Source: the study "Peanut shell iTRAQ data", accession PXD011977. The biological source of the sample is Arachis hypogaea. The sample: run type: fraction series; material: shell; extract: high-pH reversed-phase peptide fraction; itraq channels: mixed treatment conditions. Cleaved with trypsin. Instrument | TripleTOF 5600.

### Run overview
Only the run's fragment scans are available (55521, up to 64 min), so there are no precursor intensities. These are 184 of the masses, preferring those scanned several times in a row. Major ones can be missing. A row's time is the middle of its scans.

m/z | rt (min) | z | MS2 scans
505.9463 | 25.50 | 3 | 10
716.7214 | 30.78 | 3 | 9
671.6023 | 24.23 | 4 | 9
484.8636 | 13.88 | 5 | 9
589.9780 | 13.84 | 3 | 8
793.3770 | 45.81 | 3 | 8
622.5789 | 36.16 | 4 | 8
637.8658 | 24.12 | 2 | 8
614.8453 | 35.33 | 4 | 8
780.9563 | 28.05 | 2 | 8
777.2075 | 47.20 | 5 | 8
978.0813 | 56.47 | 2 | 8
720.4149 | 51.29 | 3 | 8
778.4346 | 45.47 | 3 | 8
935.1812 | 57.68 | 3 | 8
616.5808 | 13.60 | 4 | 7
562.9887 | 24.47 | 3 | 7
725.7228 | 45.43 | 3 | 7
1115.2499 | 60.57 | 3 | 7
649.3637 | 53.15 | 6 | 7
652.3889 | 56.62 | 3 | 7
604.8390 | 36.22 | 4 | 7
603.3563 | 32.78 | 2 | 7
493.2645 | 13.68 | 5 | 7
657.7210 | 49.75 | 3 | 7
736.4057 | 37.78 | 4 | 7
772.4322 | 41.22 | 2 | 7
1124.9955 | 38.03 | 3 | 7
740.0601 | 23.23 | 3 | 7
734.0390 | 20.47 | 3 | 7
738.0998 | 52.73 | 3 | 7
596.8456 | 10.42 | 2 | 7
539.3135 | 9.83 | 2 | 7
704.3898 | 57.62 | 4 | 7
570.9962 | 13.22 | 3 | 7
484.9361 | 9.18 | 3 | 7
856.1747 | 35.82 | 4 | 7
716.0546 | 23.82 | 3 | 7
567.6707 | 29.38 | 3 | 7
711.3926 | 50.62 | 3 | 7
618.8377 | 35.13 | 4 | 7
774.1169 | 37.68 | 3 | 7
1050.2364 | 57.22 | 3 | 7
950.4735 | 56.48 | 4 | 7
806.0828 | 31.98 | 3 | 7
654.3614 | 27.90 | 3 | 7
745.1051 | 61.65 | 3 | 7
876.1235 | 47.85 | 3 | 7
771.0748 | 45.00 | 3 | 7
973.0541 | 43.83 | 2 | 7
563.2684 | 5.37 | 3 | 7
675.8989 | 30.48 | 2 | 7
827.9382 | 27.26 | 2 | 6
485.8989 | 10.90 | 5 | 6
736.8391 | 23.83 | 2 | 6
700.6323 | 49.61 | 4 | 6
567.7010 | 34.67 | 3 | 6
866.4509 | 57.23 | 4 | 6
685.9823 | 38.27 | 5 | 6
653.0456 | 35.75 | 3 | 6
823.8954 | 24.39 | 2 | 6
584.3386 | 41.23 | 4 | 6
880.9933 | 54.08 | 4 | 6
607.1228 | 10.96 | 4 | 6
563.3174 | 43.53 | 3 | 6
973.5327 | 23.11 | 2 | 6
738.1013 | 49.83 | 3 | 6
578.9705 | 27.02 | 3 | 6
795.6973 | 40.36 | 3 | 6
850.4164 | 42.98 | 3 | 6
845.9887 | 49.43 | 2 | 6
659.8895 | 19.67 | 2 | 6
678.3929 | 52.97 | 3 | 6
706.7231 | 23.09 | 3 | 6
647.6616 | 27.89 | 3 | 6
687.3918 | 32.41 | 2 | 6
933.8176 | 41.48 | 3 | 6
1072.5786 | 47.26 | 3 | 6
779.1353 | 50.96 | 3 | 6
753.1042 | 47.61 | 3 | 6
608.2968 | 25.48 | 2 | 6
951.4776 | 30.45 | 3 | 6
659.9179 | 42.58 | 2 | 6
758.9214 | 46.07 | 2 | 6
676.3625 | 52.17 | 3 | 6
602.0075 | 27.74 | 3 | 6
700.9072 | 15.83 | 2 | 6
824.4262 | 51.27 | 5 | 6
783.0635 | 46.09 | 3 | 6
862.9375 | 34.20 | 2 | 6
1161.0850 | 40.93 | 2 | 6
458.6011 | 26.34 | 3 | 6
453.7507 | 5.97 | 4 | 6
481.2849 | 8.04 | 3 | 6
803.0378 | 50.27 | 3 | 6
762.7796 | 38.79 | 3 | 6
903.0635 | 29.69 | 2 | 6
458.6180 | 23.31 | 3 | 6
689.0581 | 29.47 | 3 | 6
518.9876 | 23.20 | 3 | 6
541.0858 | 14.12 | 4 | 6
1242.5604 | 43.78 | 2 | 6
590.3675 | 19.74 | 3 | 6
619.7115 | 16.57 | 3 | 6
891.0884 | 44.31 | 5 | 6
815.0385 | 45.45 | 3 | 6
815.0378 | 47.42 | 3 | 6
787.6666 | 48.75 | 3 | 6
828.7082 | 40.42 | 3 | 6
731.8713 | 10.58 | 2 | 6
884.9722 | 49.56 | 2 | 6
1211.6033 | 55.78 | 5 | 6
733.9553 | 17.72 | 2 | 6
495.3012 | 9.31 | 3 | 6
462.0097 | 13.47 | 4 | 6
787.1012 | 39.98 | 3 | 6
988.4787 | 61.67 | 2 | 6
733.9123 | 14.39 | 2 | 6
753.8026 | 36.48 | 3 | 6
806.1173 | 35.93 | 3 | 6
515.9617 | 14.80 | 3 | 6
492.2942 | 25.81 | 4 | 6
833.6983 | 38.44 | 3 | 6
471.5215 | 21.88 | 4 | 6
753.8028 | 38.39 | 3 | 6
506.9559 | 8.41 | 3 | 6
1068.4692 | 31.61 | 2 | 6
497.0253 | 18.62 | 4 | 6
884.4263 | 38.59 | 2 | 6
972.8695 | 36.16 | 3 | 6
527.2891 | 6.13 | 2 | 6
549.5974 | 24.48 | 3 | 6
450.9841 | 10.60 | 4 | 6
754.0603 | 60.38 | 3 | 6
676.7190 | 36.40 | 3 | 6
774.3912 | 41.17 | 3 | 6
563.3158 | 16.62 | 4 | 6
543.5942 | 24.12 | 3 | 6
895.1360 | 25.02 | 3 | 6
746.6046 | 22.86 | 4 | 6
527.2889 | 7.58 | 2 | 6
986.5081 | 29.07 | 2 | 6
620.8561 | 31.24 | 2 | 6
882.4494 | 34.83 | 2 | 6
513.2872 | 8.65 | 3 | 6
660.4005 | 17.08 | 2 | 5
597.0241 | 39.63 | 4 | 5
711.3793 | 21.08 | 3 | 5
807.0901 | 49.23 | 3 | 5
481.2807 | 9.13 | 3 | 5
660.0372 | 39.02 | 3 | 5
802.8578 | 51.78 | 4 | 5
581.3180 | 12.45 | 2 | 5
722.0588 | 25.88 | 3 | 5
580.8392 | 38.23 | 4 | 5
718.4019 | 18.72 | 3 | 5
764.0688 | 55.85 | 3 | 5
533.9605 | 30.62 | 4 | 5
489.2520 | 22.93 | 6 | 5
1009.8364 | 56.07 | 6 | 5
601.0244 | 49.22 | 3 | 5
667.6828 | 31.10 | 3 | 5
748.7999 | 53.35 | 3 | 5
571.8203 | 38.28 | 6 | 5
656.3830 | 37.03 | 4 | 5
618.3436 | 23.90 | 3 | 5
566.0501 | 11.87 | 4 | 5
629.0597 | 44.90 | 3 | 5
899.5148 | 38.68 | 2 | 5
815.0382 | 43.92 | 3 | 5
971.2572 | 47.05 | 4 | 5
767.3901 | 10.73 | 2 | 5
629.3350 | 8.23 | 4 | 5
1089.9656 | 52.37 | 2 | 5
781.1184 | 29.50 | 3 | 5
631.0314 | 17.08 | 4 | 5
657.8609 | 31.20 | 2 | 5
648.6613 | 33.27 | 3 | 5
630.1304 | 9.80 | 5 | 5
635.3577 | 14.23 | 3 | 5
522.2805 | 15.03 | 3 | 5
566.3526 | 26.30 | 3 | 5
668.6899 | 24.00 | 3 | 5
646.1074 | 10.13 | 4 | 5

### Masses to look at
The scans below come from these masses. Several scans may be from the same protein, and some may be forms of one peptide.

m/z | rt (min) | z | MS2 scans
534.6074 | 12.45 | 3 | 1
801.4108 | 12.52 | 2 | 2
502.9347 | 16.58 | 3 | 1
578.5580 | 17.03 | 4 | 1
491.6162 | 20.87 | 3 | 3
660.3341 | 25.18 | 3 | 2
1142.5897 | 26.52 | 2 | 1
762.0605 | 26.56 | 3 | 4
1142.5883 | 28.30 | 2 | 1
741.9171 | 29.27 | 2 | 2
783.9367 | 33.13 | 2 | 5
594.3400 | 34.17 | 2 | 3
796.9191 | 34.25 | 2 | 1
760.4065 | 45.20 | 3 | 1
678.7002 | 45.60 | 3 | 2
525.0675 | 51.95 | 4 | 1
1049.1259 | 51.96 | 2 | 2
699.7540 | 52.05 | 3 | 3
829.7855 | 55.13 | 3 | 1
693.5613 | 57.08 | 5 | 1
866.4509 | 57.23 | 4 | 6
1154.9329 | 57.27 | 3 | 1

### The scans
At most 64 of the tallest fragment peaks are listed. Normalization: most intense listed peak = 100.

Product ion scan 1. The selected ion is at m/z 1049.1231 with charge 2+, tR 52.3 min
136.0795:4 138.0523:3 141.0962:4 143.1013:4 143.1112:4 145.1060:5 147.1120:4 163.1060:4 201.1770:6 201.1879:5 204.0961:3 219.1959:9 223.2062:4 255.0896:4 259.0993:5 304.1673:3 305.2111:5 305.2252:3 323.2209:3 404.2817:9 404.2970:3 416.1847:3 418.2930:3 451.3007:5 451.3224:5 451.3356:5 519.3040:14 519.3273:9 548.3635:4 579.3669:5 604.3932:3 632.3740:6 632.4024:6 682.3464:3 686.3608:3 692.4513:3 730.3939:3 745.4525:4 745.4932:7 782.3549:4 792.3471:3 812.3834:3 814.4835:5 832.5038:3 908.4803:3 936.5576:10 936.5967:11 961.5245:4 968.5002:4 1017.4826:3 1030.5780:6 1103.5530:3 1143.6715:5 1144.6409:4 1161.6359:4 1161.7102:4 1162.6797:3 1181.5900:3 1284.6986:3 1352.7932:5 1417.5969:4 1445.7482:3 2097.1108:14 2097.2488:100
Plausible peptides:
- [+304.2054]-VDILSESLPFIQK[+304.2054] 0.99
Source protein: acetylglutamate kinase (Ahy_B08g089610, A0A444XYC4)
Interpreted peaks:
  305.2111 whole tag
  404.2817 b1
  451.3224 y1
  519.3040 b2
  579.3669 y2
  604.3932 a3
  632.4024 b3
  692.4513 y3
  814.4835 b5-H2O
  832.5038 b5
  936.5967 y5
  1030.5780 b7-H2O
  1143.6715 b8-H2O
  1352.7932 y9
  2097.2488 prec

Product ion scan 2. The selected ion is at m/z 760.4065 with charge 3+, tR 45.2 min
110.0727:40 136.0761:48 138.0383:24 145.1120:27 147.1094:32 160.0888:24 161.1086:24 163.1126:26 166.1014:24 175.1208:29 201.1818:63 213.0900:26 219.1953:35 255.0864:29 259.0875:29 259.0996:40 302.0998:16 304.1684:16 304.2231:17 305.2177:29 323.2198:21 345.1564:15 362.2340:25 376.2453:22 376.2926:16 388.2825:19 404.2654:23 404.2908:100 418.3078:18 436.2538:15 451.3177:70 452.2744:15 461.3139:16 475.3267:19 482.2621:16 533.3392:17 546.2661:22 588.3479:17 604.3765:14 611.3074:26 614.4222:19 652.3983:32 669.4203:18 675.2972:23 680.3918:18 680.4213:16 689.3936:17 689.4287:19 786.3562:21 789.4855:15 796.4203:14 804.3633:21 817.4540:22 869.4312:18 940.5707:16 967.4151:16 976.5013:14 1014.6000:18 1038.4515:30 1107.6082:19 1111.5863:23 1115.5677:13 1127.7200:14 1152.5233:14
Plausible peptides:
- [+304.2054]-VPLVGDELIAYEEEQNR picked at isotope +1 0.85
- something else 0.15
Source protein: Cleavage and polyadenylation specificity factor subunit 2 (Ahy_B05g073957, A0A444YXI2)
Interpreted peaks:
  136.0761 immonium Y
  175.1208 y1
  376.2926 a1
  404.2908 b1
  546.2661 y4
  614.4222 b3
  675.2972 y5
  786.3562 y6-H2O
  804.3633 y6
  967.4151 y7
  1014.6000 b7
  1038.4515 y8

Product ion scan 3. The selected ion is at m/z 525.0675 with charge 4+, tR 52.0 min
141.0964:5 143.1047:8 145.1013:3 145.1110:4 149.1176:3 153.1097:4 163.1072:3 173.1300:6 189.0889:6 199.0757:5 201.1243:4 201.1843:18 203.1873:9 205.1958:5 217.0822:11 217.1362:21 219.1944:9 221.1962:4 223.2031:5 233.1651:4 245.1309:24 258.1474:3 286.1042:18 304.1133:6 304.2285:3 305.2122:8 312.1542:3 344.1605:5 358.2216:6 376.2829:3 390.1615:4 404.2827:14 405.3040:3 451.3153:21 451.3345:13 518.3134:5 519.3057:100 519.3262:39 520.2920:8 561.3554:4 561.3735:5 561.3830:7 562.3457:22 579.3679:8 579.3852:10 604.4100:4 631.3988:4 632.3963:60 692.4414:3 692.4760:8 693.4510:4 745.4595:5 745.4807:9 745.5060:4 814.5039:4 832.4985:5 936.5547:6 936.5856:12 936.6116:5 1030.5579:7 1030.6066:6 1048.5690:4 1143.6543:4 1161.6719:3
The same neutral mass as scan 1, in a different charge state and at about the same time. Shared peaks include scan 1's b1, b2, b3, b5, y1 and y5.
Plausible peptides:
- [+304.2054]-VDILSESLPFIQK[+304.2054] 0.99
Source protein: acetylglutamate kinase (Ahy_B08g089610, A0A444XYC4)
Interpreted peaks:
  173.1300 internal-LS-CO
  189.0889 internal-SE-CO
  201.1243 internal-LS
  217.0822 internal-SE
  217.1362 internal-PF-CO
  245.1309 internal-PF
  286.1042 internal-SES-H2O
  304.1133 internal-SES
  305.2122 whole tag
  376.2829 a1
  404.2827 b1
  451.3153 y1
  519.3057 b2
  562.3457 y2-NH3
  579.3852 y2
  632.3963 b3
  745.4807 b4
  814.5039 b5-H2O
  832.4985 b5
  936.5856 y5
  1030.5579 b7-H2O
  1048.5690 b7
  1143.6543 b8-H2O
  1161.6719 b8

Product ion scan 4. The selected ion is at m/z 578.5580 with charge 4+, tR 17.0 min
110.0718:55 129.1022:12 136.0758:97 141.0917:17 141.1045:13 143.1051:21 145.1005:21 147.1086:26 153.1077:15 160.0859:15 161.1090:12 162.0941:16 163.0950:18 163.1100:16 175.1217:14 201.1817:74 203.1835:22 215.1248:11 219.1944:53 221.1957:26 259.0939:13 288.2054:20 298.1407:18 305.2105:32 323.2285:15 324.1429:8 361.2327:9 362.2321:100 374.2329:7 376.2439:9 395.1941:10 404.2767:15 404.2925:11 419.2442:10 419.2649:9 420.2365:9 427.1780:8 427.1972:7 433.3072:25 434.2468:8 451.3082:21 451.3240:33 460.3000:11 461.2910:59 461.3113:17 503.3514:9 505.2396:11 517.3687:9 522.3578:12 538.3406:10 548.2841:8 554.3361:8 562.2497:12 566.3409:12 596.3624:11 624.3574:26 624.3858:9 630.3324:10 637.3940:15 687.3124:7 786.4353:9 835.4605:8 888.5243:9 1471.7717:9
Plausible peptides:
- [+304.2054]-GVYPPAEEYINHADK[+304.2054] 0.90
Source protein: Coatomer subunit beta' (Ahy_B09g094791, A0A444XC74)
Interpreted peaks:
  110.0718 immonium H
  136.0758 immonium Y
  298.1407 internal-PAE
  362.2321 b1
  395.1941 internal-PPAE
  433.3072 a2
  451.3240 y1
  461.3113 b2
  566.3409 y2
  596.3624 a3
  624.3574 b3
  637.3940 y3

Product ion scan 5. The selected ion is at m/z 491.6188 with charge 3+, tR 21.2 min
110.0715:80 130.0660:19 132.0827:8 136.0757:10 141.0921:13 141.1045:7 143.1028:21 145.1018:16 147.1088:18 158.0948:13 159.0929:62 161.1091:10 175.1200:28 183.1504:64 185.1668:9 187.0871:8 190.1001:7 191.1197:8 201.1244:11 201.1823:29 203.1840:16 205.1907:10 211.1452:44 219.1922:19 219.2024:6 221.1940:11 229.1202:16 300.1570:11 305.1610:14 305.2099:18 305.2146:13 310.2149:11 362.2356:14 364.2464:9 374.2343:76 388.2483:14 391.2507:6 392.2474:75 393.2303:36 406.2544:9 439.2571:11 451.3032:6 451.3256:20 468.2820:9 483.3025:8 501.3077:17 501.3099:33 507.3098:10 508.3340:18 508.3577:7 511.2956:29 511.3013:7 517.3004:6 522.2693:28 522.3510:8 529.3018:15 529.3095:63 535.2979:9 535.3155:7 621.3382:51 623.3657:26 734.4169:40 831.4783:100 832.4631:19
Plausible peptides:
- [+304.2054]-SHIPLVEAFR 0.90
Source protein: Coatomer subunit beta' (Ahy_B09g094791, A0A444XC74)
Interpreted peaks:
  110.0715 immonium H
  158.0948 y1-NH3
  175.1200 y1
  300.1570 internal-VEA
  305.1610 y2-NH3
  305.2146 whole tag
  310.2149 internal-PLV
  364.2464 a1
  392.2474 b1
  393.2303 y3
  439.2571 internal-PLVE
  501.3077 a2
  511.2956 b2-H2O
  522.2693 y4
  529.3018 b2
  621.3382 y5
  734.4169 y6
  831.4783 y7

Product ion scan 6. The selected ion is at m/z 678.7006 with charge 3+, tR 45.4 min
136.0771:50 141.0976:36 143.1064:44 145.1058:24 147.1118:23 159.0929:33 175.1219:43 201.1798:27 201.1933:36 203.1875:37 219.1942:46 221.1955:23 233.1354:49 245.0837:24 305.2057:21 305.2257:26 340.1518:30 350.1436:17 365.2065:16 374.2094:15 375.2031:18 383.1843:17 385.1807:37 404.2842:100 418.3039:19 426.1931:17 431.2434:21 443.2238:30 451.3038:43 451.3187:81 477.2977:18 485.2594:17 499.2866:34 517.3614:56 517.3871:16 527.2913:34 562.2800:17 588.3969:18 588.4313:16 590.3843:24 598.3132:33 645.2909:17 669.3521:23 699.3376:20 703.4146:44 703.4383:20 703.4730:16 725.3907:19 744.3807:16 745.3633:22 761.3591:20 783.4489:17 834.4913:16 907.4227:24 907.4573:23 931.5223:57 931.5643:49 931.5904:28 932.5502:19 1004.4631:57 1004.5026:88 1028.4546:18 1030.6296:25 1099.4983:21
Plausible peptides:
- [+304.2054]-VIADLDVPYVAMHMR 0.99
Source protein: Pterin-binding domain-containing protein (Ahy_A07g037254, A0A445CI71)
Interpreted peaks:
  136.0771 immonium Y
  175.1219 y1
  404.2842 b1
  426.1931 y3-NH3
  443.2238 y3
  517.3614 b2
  588.3969 b3
  645.2909 y5
  703.4383 b4
  907.4227 y7
  931.5223 b6
  1004.4631 y8

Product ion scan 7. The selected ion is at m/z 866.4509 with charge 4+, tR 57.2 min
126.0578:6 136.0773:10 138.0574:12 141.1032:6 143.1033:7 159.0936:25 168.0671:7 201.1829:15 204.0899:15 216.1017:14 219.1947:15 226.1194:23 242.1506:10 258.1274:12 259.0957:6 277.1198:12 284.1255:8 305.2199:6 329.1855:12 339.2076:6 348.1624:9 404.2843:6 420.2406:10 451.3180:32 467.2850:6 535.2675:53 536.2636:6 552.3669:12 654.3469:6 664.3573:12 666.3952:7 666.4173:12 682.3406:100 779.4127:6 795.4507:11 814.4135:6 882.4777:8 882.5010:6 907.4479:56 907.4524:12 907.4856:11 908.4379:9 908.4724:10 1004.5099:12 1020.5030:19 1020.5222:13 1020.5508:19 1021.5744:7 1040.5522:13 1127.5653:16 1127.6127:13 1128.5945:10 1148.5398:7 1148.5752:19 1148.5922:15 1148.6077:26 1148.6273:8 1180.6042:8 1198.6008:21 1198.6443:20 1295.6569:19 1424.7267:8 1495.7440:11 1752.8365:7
Plausible peptides:
- [+304.2054]-DDFPQLQFEAAWALTNIASGTSENTK[+304.2054] 0.99
Source protein: IBB domain-containing protein (Ahy_A09g044801, A0A445BKU3)
Interpreted peaks:
  159.0936 immonium W
  226.1194 internal-PQ
  242.1506 internal-QL
  277.1198 internal-FE
  420.2406 b1
  451.3180 y1
  535.2675 b2
  552.3669 y2
  654.3469 a3
  666.4173 y3
  682.3406 b3
  795.4507 y4
  882.4777 y5
  907.4479 b5
  1020.5222 b6
  1040.5522 y7
  1127.5653 y8
  1148.5922 b7
  1180.6042 y9-H2O
  1198.6008 y9
  1295.6569 b8
  1424.7267 b9
  1495.7440 b10
  1752.8365 b12

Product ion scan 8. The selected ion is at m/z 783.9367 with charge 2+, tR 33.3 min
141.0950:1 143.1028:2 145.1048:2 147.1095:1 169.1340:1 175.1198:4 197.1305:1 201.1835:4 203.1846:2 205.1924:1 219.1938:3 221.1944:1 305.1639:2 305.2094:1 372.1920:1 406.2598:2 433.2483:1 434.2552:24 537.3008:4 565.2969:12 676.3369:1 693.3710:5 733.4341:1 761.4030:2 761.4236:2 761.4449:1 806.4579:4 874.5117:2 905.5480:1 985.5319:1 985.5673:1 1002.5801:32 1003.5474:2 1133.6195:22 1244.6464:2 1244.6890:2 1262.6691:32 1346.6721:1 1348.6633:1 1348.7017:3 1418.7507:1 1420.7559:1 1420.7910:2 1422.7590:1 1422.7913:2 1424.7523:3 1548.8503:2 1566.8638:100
Plausible peptides:
- [+304.2054]-EMPVIGGSGLFR 0.90
Source protein: Dirigent protein (Ahy_B02g061375, A0A445AKX5)
Interpreted peaks:
  175.1198 y1
  305.1639 y2-NH3
  406.2598 a1
  434.2552 b1
  537.3008 a2
  565.2969 b2
  676.3369 y7-NH3
  693.3710 y7
  761.4236 b4
  806.4579 y8
  874.5117 b5
  1002.5801 y10
  1133.6195 y11
  1566.8638 prec

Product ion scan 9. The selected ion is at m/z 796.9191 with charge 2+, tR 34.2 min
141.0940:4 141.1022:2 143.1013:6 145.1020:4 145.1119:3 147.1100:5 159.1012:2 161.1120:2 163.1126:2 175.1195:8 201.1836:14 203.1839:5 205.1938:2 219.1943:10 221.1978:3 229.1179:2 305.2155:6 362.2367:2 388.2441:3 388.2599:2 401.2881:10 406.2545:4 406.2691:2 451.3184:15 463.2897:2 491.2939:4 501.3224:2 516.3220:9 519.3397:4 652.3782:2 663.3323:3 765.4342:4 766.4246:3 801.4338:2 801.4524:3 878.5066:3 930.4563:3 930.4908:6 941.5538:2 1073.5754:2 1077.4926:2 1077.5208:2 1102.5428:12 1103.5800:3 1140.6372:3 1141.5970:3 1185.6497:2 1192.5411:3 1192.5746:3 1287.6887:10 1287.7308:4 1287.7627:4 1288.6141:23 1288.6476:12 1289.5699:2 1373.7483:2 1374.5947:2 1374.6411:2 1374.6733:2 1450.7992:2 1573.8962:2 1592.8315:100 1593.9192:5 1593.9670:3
Plausible peptides:
- [+304.2054]-WGDEGLDDIIR 0.99
Source protein: Gfo/Idh/MocA-like oxidoreductase N-terminal domain-containing protein (Ahy_B03g066648, A0A445A4K3)
Interpreted peaks:
  175.1195 y1
  305.2155 whole tag
  401.2881 y3
  491.2939 b1
  516.3220 y4
  801.4524 y7
  930.4908 y8
  1077.5208 b7
  1102.5428 y10
  1192.5411 b8
  1592.8315 prec

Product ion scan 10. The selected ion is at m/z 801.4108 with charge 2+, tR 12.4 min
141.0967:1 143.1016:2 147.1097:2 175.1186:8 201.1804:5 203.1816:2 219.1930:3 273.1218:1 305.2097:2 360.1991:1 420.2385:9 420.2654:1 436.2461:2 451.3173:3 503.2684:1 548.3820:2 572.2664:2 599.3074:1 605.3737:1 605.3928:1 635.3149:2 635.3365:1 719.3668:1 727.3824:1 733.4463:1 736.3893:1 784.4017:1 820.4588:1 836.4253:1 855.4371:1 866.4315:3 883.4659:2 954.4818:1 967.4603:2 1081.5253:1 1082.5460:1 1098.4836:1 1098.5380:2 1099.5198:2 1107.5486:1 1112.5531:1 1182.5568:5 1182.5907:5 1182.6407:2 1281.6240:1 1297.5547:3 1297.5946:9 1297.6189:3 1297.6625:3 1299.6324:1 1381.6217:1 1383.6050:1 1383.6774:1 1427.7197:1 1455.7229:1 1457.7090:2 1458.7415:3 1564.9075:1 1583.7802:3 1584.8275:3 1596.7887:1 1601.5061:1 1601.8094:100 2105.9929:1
Plausible peptides:
- [+304.2054]-DTNTFASASLDR 0.99
Source protein: Coatomer subunit beta' (Ahy_B09g094791, A0A444XC74)
Interpreted peaks:
  175.1186 y1
  273.1218 y2-NH3
  305.2097 whole tag
  420.2385 b1
  503.2684 b2-H2O
  635.3365 b3
  719.3668 y7
  866.4315 y8
  954.4818 b6
  1081.5253 y10
  1112.5531 b8
  1182.5568 b9-NH3
  1601.8094 prec

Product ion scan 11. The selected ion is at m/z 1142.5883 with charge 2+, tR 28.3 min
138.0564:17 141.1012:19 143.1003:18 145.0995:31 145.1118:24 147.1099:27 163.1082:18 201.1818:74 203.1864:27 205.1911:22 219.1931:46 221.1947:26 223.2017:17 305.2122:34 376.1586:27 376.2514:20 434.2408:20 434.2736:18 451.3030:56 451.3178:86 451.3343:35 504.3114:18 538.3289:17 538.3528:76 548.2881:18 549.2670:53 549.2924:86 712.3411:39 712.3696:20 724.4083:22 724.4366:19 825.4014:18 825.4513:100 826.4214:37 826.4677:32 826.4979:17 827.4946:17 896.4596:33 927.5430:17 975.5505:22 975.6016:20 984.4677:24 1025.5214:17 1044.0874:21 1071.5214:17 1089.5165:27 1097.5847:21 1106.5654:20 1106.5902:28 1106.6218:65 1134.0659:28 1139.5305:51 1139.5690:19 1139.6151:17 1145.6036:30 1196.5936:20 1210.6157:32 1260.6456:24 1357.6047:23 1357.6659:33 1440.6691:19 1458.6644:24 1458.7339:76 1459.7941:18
Plausible peptides:
- [+304.2054]-EDYLAQN[+0.9840]AFTPYDK[+304.2054] 0.85
- [+304.2054]-EDYLAQ[+0.9840]NAFTPYDK[+304.2054] 0.05
Source protein: V-type proton ATPase catalytic subunit A (Ahy_A04g021649, A0A445DLJ6)
Interpreted peaks for the first candidate:
  305.2122 whole tag
  451.3178 y1
  549.2924 b2
  712.3411 b3
  712.3696 y3-NH3
  826.4677 y4
  896.4596 b5
  1134.0659 prec-NH3^2
  1139.5690 b7
  1145.6036 y7
  1260.6456 y8
  1357.6659 b9
  1440.6691 b10-H2O
  1458.7339 b10

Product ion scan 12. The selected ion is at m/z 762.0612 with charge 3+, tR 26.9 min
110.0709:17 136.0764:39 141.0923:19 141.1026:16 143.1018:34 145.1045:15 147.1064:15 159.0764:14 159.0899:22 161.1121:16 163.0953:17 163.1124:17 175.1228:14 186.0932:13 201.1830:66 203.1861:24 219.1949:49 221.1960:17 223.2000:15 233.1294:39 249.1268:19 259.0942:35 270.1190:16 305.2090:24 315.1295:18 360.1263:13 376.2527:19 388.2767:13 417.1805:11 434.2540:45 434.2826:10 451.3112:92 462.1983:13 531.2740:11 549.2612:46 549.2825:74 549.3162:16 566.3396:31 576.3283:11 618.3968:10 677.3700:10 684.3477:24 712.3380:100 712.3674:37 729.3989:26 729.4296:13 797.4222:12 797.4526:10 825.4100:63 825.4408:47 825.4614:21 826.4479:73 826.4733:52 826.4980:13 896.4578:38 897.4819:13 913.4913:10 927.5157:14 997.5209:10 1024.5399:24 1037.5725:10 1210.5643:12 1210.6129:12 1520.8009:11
The same neutral mass as scan 11, in a different charge state. Shared peaks include that scan's b2, b3, b5, y1 and y4.
Plausible peptides:
- [+304.2054]-EDYLAQN[+0.9840]AFTPYDK[+304.2054] 0.60
- [+304.2054]-EDYLAQNAFTPYDK[+304.2054] picked at isotope +1 0.35
Source protein: V-type proton ATPase catalytic subunit A (Ahy_A04g021649, A0A445DLJ6)
Interpreted peaks for the first candidate:
  136.0764 immonium Y
  315.1295 internal-AQN[+0.9840]
  434.2540 b1
  451.3112 y1
  462.1983 internal-QN[+0.9840]AF
  531.2740 b2-H2O
  549.2825 b2
  549.3162 y2-NH3
  566.3396 y2
  684.3477 a3
  712.3380 b3
  729.3989 y3
  825.4408 b4
  826.4733 y4
  896.4578 b5
  927.5157 y5
  1024.5399 b6
  1210.6129 b8

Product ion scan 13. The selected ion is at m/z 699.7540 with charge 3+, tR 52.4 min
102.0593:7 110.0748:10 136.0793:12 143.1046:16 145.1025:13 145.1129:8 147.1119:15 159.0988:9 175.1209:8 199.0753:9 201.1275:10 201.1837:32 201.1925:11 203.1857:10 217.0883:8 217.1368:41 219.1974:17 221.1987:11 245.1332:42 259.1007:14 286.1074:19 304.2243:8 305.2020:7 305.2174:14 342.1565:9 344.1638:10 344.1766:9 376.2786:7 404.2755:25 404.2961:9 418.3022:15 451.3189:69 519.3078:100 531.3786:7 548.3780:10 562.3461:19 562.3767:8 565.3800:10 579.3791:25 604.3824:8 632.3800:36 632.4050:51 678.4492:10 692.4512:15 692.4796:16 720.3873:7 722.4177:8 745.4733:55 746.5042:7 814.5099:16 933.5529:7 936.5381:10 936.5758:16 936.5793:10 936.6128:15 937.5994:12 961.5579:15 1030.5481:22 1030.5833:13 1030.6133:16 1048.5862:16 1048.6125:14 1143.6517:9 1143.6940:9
The same neutral mass as scan 3, in a different charge state and at about the same time. Shared peaks include scan 3's b1, b2, b4, b7, y1, y2 and y5.
Plausible peptides:
- [+304.2054]-VDILSESLPFIQK[+304.2054] 0.99
Source protein: acetylglutamate kinase (Ahy_B08g089610, A0A444XYC4)
Interpreted peaks:
  404.2755 b1
  451.3189 y1
  519.3078 b2
  562.3461 y2-NH3
  579.3791 y2
  632.3800 b3
  692.4512 y3
  745.4733 b4
  814.5099 b5-H2O
  933.5529 a6
  936.5793 y5
  961.5579 b6
  1030.5833 b7-H2O
  1048.5862 b7
  1143.6517 b8-H2O

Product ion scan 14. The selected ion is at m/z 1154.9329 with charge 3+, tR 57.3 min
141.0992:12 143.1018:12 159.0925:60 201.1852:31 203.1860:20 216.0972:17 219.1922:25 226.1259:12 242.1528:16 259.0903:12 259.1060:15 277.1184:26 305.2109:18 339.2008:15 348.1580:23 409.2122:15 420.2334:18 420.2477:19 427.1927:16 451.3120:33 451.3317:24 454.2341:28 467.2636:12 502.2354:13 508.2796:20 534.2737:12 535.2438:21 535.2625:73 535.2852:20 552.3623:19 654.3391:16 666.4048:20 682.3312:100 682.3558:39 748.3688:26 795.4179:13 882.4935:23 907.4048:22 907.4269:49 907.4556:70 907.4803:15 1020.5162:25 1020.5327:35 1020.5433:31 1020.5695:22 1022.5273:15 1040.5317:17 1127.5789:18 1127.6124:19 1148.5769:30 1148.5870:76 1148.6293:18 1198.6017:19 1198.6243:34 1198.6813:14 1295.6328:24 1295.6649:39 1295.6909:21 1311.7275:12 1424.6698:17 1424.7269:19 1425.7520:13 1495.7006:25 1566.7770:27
The same neutral mass as scan 7, at another charge and at about the same time. Recurring here: that scan's b9, y1, y2, y3, y5, y7, y8 and y9.
Plausible peptides:
- [+304.2054]-DDFPQLQFEAAWALTNIASGTSENTK[+304.2054] 0.99
Source protein: IBB domain-containing protein (Ahy_A09g044801, A0A445BKU3)
Interpreted peaks:
  159.0925 immonium W
  216.0972 internal-TN
  259.1060 internal-FE-H2O
  277.1184 internal-FE
  305.2109 whole tag
  339.2008 internal-PQL
  348.1580 internal-FEA
  420.2334 b1
  451.3120 y1
  467.2636 internal-PQLQ
  535.2625 b2
  552.3623 y2
  654.3391 a3
  666.4048 y3
  682.3312 b3
  882.4935 y5
  907.4556 b5
  1020.5327 b6
  1022.5273 y7-H2O
  1040.5317 y7
  1127.5789 y8
  1148.5870 b7
  1198.6243 y9
  1295.6649 b8
  1311.7275 y10
  1424.7269 b9
  1425.7520 y11
  1566.7770 b11

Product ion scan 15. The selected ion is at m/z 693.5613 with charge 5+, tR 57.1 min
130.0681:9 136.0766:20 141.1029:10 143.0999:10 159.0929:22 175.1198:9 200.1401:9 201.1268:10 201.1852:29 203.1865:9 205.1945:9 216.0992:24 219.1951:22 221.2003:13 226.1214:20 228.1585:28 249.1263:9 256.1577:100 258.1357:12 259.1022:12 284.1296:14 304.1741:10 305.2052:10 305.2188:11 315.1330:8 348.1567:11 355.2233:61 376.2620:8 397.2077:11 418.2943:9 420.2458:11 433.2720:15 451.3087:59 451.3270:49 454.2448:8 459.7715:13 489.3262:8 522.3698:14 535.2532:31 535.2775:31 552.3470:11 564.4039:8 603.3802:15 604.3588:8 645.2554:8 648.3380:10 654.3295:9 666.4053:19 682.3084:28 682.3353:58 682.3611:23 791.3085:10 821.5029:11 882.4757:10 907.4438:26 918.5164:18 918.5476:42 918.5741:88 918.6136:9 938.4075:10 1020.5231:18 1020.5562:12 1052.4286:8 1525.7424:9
Plausible peptides:
- [+304.2054]-DDFPQLQFEAAWALTNIASGTSENTK[+304.2054] picked at isotope +1 0.80
- [+304.2054]-DDFPQLQFEAAWALTN[+0.9840]IASGTSENTK[+304.2054] 0.10
Source protein: IBB domain-containing protein (Ahy_A09g044801, A0A445BKU3)
Interpreted peaks for the first candidate:
  159.0929 immonium W
  420.2458 b1
  451.3270 y1
  654.3295 a3
  666.4053 y3
  682.3353 b3
  882.4757 y5
  907.4438 b5
  1020.5231 b6

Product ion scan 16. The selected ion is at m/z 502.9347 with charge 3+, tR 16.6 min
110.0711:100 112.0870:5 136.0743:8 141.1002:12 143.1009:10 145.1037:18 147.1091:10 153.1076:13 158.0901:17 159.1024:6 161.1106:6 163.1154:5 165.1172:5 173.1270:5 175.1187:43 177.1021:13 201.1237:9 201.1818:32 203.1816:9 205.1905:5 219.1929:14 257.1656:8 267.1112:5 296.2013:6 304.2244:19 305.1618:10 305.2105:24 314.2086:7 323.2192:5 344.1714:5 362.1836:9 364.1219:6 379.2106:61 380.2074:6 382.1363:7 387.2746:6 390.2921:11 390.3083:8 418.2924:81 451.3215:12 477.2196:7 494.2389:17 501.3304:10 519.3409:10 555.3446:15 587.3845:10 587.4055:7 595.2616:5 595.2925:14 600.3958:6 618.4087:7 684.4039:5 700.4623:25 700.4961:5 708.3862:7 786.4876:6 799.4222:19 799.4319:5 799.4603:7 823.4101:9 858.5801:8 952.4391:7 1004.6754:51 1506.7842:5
Plausible peptides:
- [+304.2054]-LHEDLTN[+0.9840]GFR 0.99
Source protein: V-type proton ATPase catalytic subunit A (Ahy_A04g021649, A0A445DLJ6)
Interpreted peaks:
  110.0711 immonium H
  112.0870 immonium R-NH3
  158.0901 y1-NH3
  175.1187 y1
  267.1112 internal-HE
  305.1618 y2-NH3
  362.1836 y3-NH3
  379.2106 y3
  382.1363 internal-HED
  390.3083 a1
  418.2924 b1
  494.2389 y4
  555.3446 b2
  595.2925 y5
  684.4039 b3
  799.4222 b4
  823.4101 y7
  952.4391 y8
  1506.7842 prec

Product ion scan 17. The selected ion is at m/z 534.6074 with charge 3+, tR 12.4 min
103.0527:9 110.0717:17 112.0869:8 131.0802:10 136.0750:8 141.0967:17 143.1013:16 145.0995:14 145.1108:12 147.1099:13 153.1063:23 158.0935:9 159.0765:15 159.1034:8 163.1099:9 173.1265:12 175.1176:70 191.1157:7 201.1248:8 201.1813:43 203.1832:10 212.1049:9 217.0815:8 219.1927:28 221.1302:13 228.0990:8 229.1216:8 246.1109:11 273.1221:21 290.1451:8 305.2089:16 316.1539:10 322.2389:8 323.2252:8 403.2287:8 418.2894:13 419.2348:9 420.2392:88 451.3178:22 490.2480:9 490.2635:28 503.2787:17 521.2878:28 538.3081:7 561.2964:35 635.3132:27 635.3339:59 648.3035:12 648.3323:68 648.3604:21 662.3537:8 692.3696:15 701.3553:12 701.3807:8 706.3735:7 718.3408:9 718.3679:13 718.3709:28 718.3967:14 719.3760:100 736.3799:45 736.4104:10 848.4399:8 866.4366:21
Same neutral mass as scan 10, in a different charge state and at about the same time. Shared peaks include that scan's b1, b3, y1, y7 and y8.
Plausible peptides:
- [+304.2054]-DTNTFASASLDR 0.99
Source protein: Coatomer subunit beta' (Ahy_B09g094791, A0A444XC74)
Interpreted peaks:
  112.0869 immonium R-NH3
  131.0802 internal-AS-CO
  158.0935 y1-NH3
  159.0765 internal-AS
  173.1265 internal-SL-CO
  175.1176 y1
  201.1248 internal-SL
  228.0990 internal-SAS-H2O
  246.1109 internal-SAS
  273.1221 y2-NH3
  290.1451 y2
  316.1539 y6-NH3^2
  403.2287 y3
  420.2392 b1
  490.2635 y4
  503.2787 b2-H2O
  521.2878 b2
  561.2964 y5
  635.3339 b3
  648.3323 y6
  701.3553 y7-H2O
  718.3679 b4-H2O
  719.3760 y7
  736.3799 b4
  848.4399 y8-H2O
  866.4366 y8

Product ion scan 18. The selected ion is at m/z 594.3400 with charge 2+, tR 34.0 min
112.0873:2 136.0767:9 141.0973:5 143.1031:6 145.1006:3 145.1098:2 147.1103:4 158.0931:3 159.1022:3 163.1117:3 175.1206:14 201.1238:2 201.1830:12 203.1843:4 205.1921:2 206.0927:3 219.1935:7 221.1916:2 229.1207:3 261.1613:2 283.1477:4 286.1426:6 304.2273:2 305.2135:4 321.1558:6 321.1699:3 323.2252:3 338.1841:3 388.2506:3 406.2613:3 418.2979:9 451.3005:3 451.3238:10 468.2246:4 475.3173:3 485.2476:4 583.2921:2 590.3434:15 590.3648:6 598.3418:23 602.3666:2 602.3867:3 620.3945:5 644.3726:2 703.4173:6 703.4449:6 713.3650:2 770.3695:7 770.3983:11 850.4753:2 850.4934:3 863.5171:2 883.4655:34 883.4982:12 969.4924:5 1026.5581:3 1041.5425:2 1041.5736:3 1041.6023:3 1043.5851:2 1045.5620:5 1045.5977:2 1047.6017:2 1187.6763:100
Plausible peptides:
- [+304.2054]-LGDLFYR 0.95
Source protein: V-type proton ATPase catalytic subunit A (Ahy_A04g021649, A0A445DLJ6)
Interpreted peaks:
  112.0873 immonium R-NH3
  136.0767 immonium Y
  158.0931 y1-NH3
  175.1206 y1
  305.2135 whole tag
  321.1558 y2-NH3
  338.1841 y2
  418.2979 b1
  468.2246 y3-NH3
  475.3173 b2
  485.2476 y3
  590.3434 b3
  598.3418 y4
  703.4173 b4
  713.3650 y5
  770.3695 y6
  850.4934 b5
  1187.6763 prec

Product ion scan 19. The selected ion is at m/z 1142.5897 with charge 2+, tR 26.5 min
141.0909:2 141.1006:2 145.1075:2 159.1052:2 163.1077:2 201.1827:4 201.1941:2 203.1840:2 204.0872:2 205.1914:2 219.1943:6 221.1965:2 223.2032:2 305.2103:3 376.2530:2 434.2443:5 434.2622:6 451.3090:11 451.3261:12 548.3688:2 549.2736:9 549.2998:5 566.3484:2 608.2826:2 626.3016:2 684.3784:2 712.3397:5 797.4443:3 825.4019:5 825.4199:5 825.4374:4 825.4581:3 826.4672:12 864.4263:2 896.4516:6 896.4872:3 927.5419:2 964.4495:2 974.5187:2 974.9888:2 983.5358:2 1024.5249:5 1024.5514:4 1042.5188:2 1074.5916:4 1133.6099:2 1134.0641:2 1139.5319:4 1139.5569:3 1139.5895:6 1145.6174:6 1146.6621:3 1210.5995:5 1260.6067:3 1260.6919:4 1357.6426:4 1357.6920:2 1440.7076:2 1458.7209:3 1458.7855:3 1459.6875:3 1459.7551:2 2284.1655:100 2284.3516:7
The same precursor as scan 11, but 2 min earlier. Recurring here: scan 11's b3, b5, b7, b9, b10, y1, y4 and y7.
Plausible peptides:
- [+304.2054]-EDYLAQN[+0.9840]AFTPYDK[+304.2054] 0.98
Source protein: V-type proton ATPase catalytic subunit A (Ahy_A04g021649, A0A445DLJ6)
Interpreted peaks:
  434.2622 b1
  451.3261 y1
  549.2736 b2
  566.3484 y2
  712.3397 b3
  797.4443 a4
  825.4374 b4
  826.4672 y4
  896.4516 b5
  1024.5249 b6
  1074.5916 y6
  1134.0641 prec-NH3^2
  1139.5569 b7
  1145.6174 y7
  1210.5995 b8
  1357.6426 b9
  1440.7076 b10-H2O
  1458.7209 b10
  1459.7551 y10
  2284.1655 prec

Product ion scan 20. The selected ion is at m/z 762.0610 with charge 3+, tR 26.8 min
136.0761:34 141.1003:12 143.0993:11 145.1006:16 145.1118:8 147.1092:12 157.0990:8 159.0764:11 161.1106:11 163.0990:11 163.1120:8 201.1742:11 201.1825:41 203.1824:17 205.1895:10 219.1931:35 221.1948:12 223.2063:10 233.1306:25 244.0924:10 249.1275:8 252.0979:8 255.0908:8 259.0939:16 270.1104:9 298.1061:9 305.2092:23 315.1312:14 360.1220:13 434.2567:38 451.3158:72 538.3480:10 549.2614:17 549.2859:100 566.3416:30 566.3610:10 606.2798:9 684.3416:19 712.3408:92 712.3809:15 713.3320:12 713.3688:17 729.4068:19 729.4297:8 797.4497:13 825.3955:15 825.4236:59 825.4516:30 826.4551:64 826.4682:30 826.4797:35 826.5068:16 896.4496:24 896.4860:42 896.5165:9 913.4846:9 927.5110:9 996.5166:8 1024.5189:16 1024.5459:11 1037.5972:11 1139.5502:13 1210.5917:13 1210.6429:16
The same neutral mass as scan 11, in a different charge state. Shared peaks include that scan's b2, b3, b5, b7, y1 and y4.
Plausible peptides:
- [+304.2054]-EDYLAQN[+0.9840]AFTPYDK[+304.2054] 0.98
Source protein: V-type proton ATPase catalytic subunit A (Ahy_A04g021649, A0A445DLJ6)
Interpreted peaks:
  136.0761 immonium Y
  244.0924 internal-QN[+0.9840]
  305.2092 whole tag
  434.2567 b1
  451.3158 y1
  549.2859 b2
  566.3416 y2
  684.3416 a3
  712.3408 b3
  712.3809 y3-NH3
  729.4068 y3
  825.4236 b4
  826.4551 y4
  896.4496 b5
  927.5110 y5
  1024.5189 b6
  1139.5502 b7
  1210.5917 b8

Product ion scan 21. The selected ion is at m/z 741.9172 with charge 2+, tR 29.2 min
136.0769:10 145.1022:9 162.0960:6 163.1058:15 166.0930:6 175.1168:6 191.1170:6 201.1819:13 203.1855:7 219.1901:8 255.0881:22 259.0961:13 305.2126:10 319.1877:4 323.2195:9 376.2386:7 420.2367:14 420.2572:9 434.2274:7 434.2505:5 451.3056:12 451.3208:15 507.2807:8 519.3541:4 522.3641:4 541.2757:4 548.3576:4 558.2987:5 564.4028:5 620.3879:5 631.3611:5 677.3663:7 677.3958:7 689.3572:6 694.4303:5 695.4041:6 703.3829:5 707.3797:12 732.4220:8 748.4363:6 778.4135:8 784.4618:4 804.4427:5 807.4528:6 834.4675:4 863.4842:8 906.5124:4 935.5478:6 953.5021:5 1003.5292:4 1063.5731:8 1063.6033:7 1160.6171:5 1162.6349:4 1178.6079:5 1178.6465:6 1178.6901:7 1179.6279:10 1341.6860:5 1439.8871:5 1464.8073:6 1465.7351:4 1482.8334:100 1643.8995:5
Plausible peptides:
- [+304.2054]-DSLGVIANSFR 0.90
Source protein: Glycosyltransferase (Ahy_A03g011357, A0A445DQH5)
Interpreted peaks:
  175.1168 y1
  305.2126 whole tag
  420.2367 b1
  507.2807 b2
  677.3663 b4
  689.3572 y6-H2O
  707.3797 y6
  863.4842 y8
  1063.6033 y10

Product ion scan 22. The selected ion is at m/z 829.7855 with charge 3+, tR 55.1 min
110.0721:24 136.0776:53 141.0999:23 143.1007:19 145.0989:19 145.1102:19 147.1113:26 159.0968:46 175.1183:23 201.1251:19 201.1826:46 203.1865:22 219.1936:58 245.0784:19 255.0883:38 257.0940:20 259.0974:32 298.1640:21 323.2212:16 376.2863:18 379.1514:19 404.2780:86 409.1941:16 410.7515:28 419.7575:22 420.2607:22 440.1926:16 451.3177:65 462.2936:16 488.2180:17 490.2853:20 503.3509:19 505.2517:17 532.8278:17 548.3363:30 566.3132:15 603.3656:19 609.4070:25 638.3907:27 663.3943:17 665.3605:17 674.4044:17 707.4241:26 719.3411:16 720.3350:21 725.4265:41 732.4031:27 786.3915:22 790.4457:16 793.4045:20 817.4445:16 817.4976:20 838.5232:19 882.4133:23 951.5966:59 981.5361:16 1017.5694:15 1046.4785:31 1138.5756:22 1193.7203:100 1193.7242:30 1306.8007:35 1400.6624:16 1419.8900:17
Plausible peptides:
- [+304.2054]-VPHSLLLEILTDEGAGTM[+15.9949]ITG 0.90
Source protein: acetylglutamate kinase (Ahy_B08g089610, A0A444XYC4)
Interpreted peaks:
  110.0721 immonium H
  376.2863 a1
  404.2780 b1
  410.7515 b5-H2O^2
  419.7575 b5^2
  420.2607 b5^2 M+1
  638.3907 b3
  707.4241 b4-H2O
  725.4265 b4
  838.5232 b5
  951.5966 b6
  1193.7203 b8
  1306.8007 b9
  1419.8900 b10

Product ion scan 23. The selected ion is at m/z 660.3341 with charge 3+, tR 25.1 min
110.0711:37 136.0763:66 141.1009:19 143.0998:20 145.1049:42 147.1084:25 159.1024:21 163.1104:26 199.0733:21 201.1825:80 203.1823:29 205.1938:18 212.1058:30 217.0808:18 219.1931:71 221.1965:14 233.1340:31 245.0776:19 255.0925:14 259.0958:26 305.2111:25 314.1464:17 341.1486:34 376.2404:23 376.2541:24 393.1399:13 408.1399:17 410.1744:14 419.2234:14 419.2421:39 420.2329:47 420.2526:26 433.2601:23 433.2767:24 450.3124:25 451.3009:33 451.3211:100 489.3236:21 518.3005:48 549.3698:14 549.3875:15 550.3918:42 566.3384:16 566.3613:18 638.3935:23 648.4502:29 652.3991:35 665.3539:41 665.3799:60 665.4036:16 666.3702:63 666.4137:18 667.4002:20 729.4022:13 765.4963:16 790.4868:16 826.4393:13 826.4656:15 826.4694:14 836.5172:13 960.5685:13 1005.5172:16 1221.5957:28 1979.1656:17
Against scan 20, this peptide measures about 305.18 Da lighter. Recurring here: scan 20's y1, y2, y3 and y4.
Plausible peptides:
- EDYLAQNAFTPYDK[+304.2054] 0.70
- something else 0.30
Source protein: V-type proton ATPase catalytic subunit A (Ahy_A04g021649, A0A445DLJ6), if the peptide is right
Interpreted peaks:
  136.0763 immonium Y
  217.0808 a2
  245.0776 b2
  305.2111 whole tag
  408.1399 b3
  451.3211 y1
  566.3384 y2
  729.4022 y3
  826.4656 y4

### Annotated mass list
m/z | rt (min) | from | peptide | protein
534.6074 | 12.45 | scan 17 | [+304.2054]-DTNTFASASLDR | Coatomer subunit beta' (A0A444XC74)
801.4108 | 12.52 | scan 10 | [+304.2054]-DTNTFASASLDR | Coatomer subunit beta' (A0A444XC74)
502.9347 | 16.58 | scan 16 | [+304.2054]-LHEDLTN[+0.9840]GFR | V-type proton ATPase catalytic subunit A (A0A445DLJ6)
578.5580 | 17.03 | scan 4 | [+304.2054]-GVYPPAEEYINHADK[+304.2054] | Coatomer subunit beta' (A0A444XC74)
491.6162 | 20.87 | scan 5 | [+304.2054]-SHIPLVEAFR | Coatomer subunit beta' (A0A444XC74)
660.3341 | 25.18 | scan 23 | EDYLAQNAFTPYDK[+304.2054] (uncertain) | V-type proton ATPase catalytic subunit A (A0A445DLJ6), if the peptide is right
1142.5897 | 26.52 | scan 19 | [+304.2054]-EDYLAQN[+0.9840]AFTPYDK[+304.2054] | V-type proton ATPase catalytic subunit A (A0A445DLJ6)
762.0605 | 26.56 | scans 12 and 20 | [+304.2054]-EDYLAQN[+0.9840]AFTPYDK[+304.2054] | V-type proton ATPase catalytic subunit A (A0A445DLJ6)
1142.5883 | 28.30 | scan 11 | [+304.2054]-EDYLAQN[+0.9840]AFTPYDK[+304.2054] (site uncertain) | V-type proton ATPase catalytic subunit A (A0A445DLJ6)
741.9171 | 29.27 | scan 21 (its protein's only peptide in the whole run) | [+304.2054]-DSLGVIANSFR | Glycosyltransferase (A0A445DQH5) (rests on one peptide)
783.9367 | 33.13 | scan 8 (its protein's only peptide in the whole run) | [+304.2054]-EMPVIGGSGLFR | Dirigent protein (A0A445AKX5) (rests on one peptide)
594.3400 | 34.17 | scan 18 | [+304.2054]-LGDLFYR | V-type proton ATPase catalytic subunit A (A0A445DLJ6)
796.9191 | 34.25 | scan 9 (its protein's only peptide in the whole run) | [+304.2054]-WGDEGLDDIIR | Gfo/Idh/MocA-like oxidoreductase N-terminal domain-containing protein (A0A445A4K3) (rests on one peptide)
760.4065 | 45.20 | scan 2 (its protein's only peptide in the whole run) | [+304.2054]-VPLVGDELIAYEEEQNR picked at isotope +1 | Cleavage and polyadenylation specificity factor subunit 2 (A0A444YXI2) (rests on one peptide)
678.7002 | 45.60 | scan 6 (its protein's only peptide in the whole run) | [+304.2054]-VIADLDVPYVAMHMR | Pterin-binding domain-containing protein (A0A445CI71) (rests on one peptide)
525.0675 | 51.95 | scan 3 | [+304.2054]-VDILSESLPFIQK[+304.2054] | acetylglutamate kinase (A0A444XYC4)
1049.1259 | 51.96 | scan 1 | [+304.2054]-VDILSESLPFIQK[+304.2054] | acetylglutamate kinase (A0A444XYC4)
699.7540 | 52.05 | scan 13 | [+304.2054]-VDILSESLPFIQK[+304.2054] | acetylglutamate kinase (A0A444XYC4)
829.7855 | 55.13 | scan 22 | [+304.2054]-VPHSLLLEILTDEGAGTM[+15.9949]ITG | acetylglutamate kinase (A0A444XYC4)
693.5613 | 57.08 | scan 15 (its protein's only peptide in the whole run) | [+304.2054]-DDFPQLQFEAAWALTNIASGTSENTK[+304.2054] picked at isotope +1 (uncertain) | IBB domain-containing protein (A0A445BKU3) (rests on one peptide)
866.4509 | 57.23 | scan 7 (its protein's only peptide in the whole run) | [+304.2054]-DDFPQLQFEAAWALTNIASGTSENTK[+304.2054] | IBB domain-containing protein (A0A445BKU3) (rests on one peptide)
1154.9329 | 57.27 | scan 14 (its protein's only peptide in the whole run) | [+304.2054]-DDFPQLQFEAAWALTNIASGTSENTK[+304.2054] | IBB domain-containing protein (A0A445BKU3) (rests on one peptide)

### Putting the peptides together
- Scans 1, 3, 13 and 22: 2 peptides of acetylglutamate kinase (Ahy_B08g089610, A0A444XYC4). These scans cover residues 70-82 and 327-347 of its 347 residues.
- Scans 4, 5, 10 and 17: 3 peptides of Coatomer subunit beta' (Ahy_B09g094791, A0A444XC74). These scans cover residues 191-202 and 854-878 of its 947 residues.
- Scans 11, 12, 16, 18, 19 and 20: 3 peptides of V-type proton ATPase catalytic subunit A (Ahy_A04g021649, A0A445DLJ6). These scans cover residues 604-617, 662-668 and 691-700 of its 707 residues. Scan 23 may belong here too.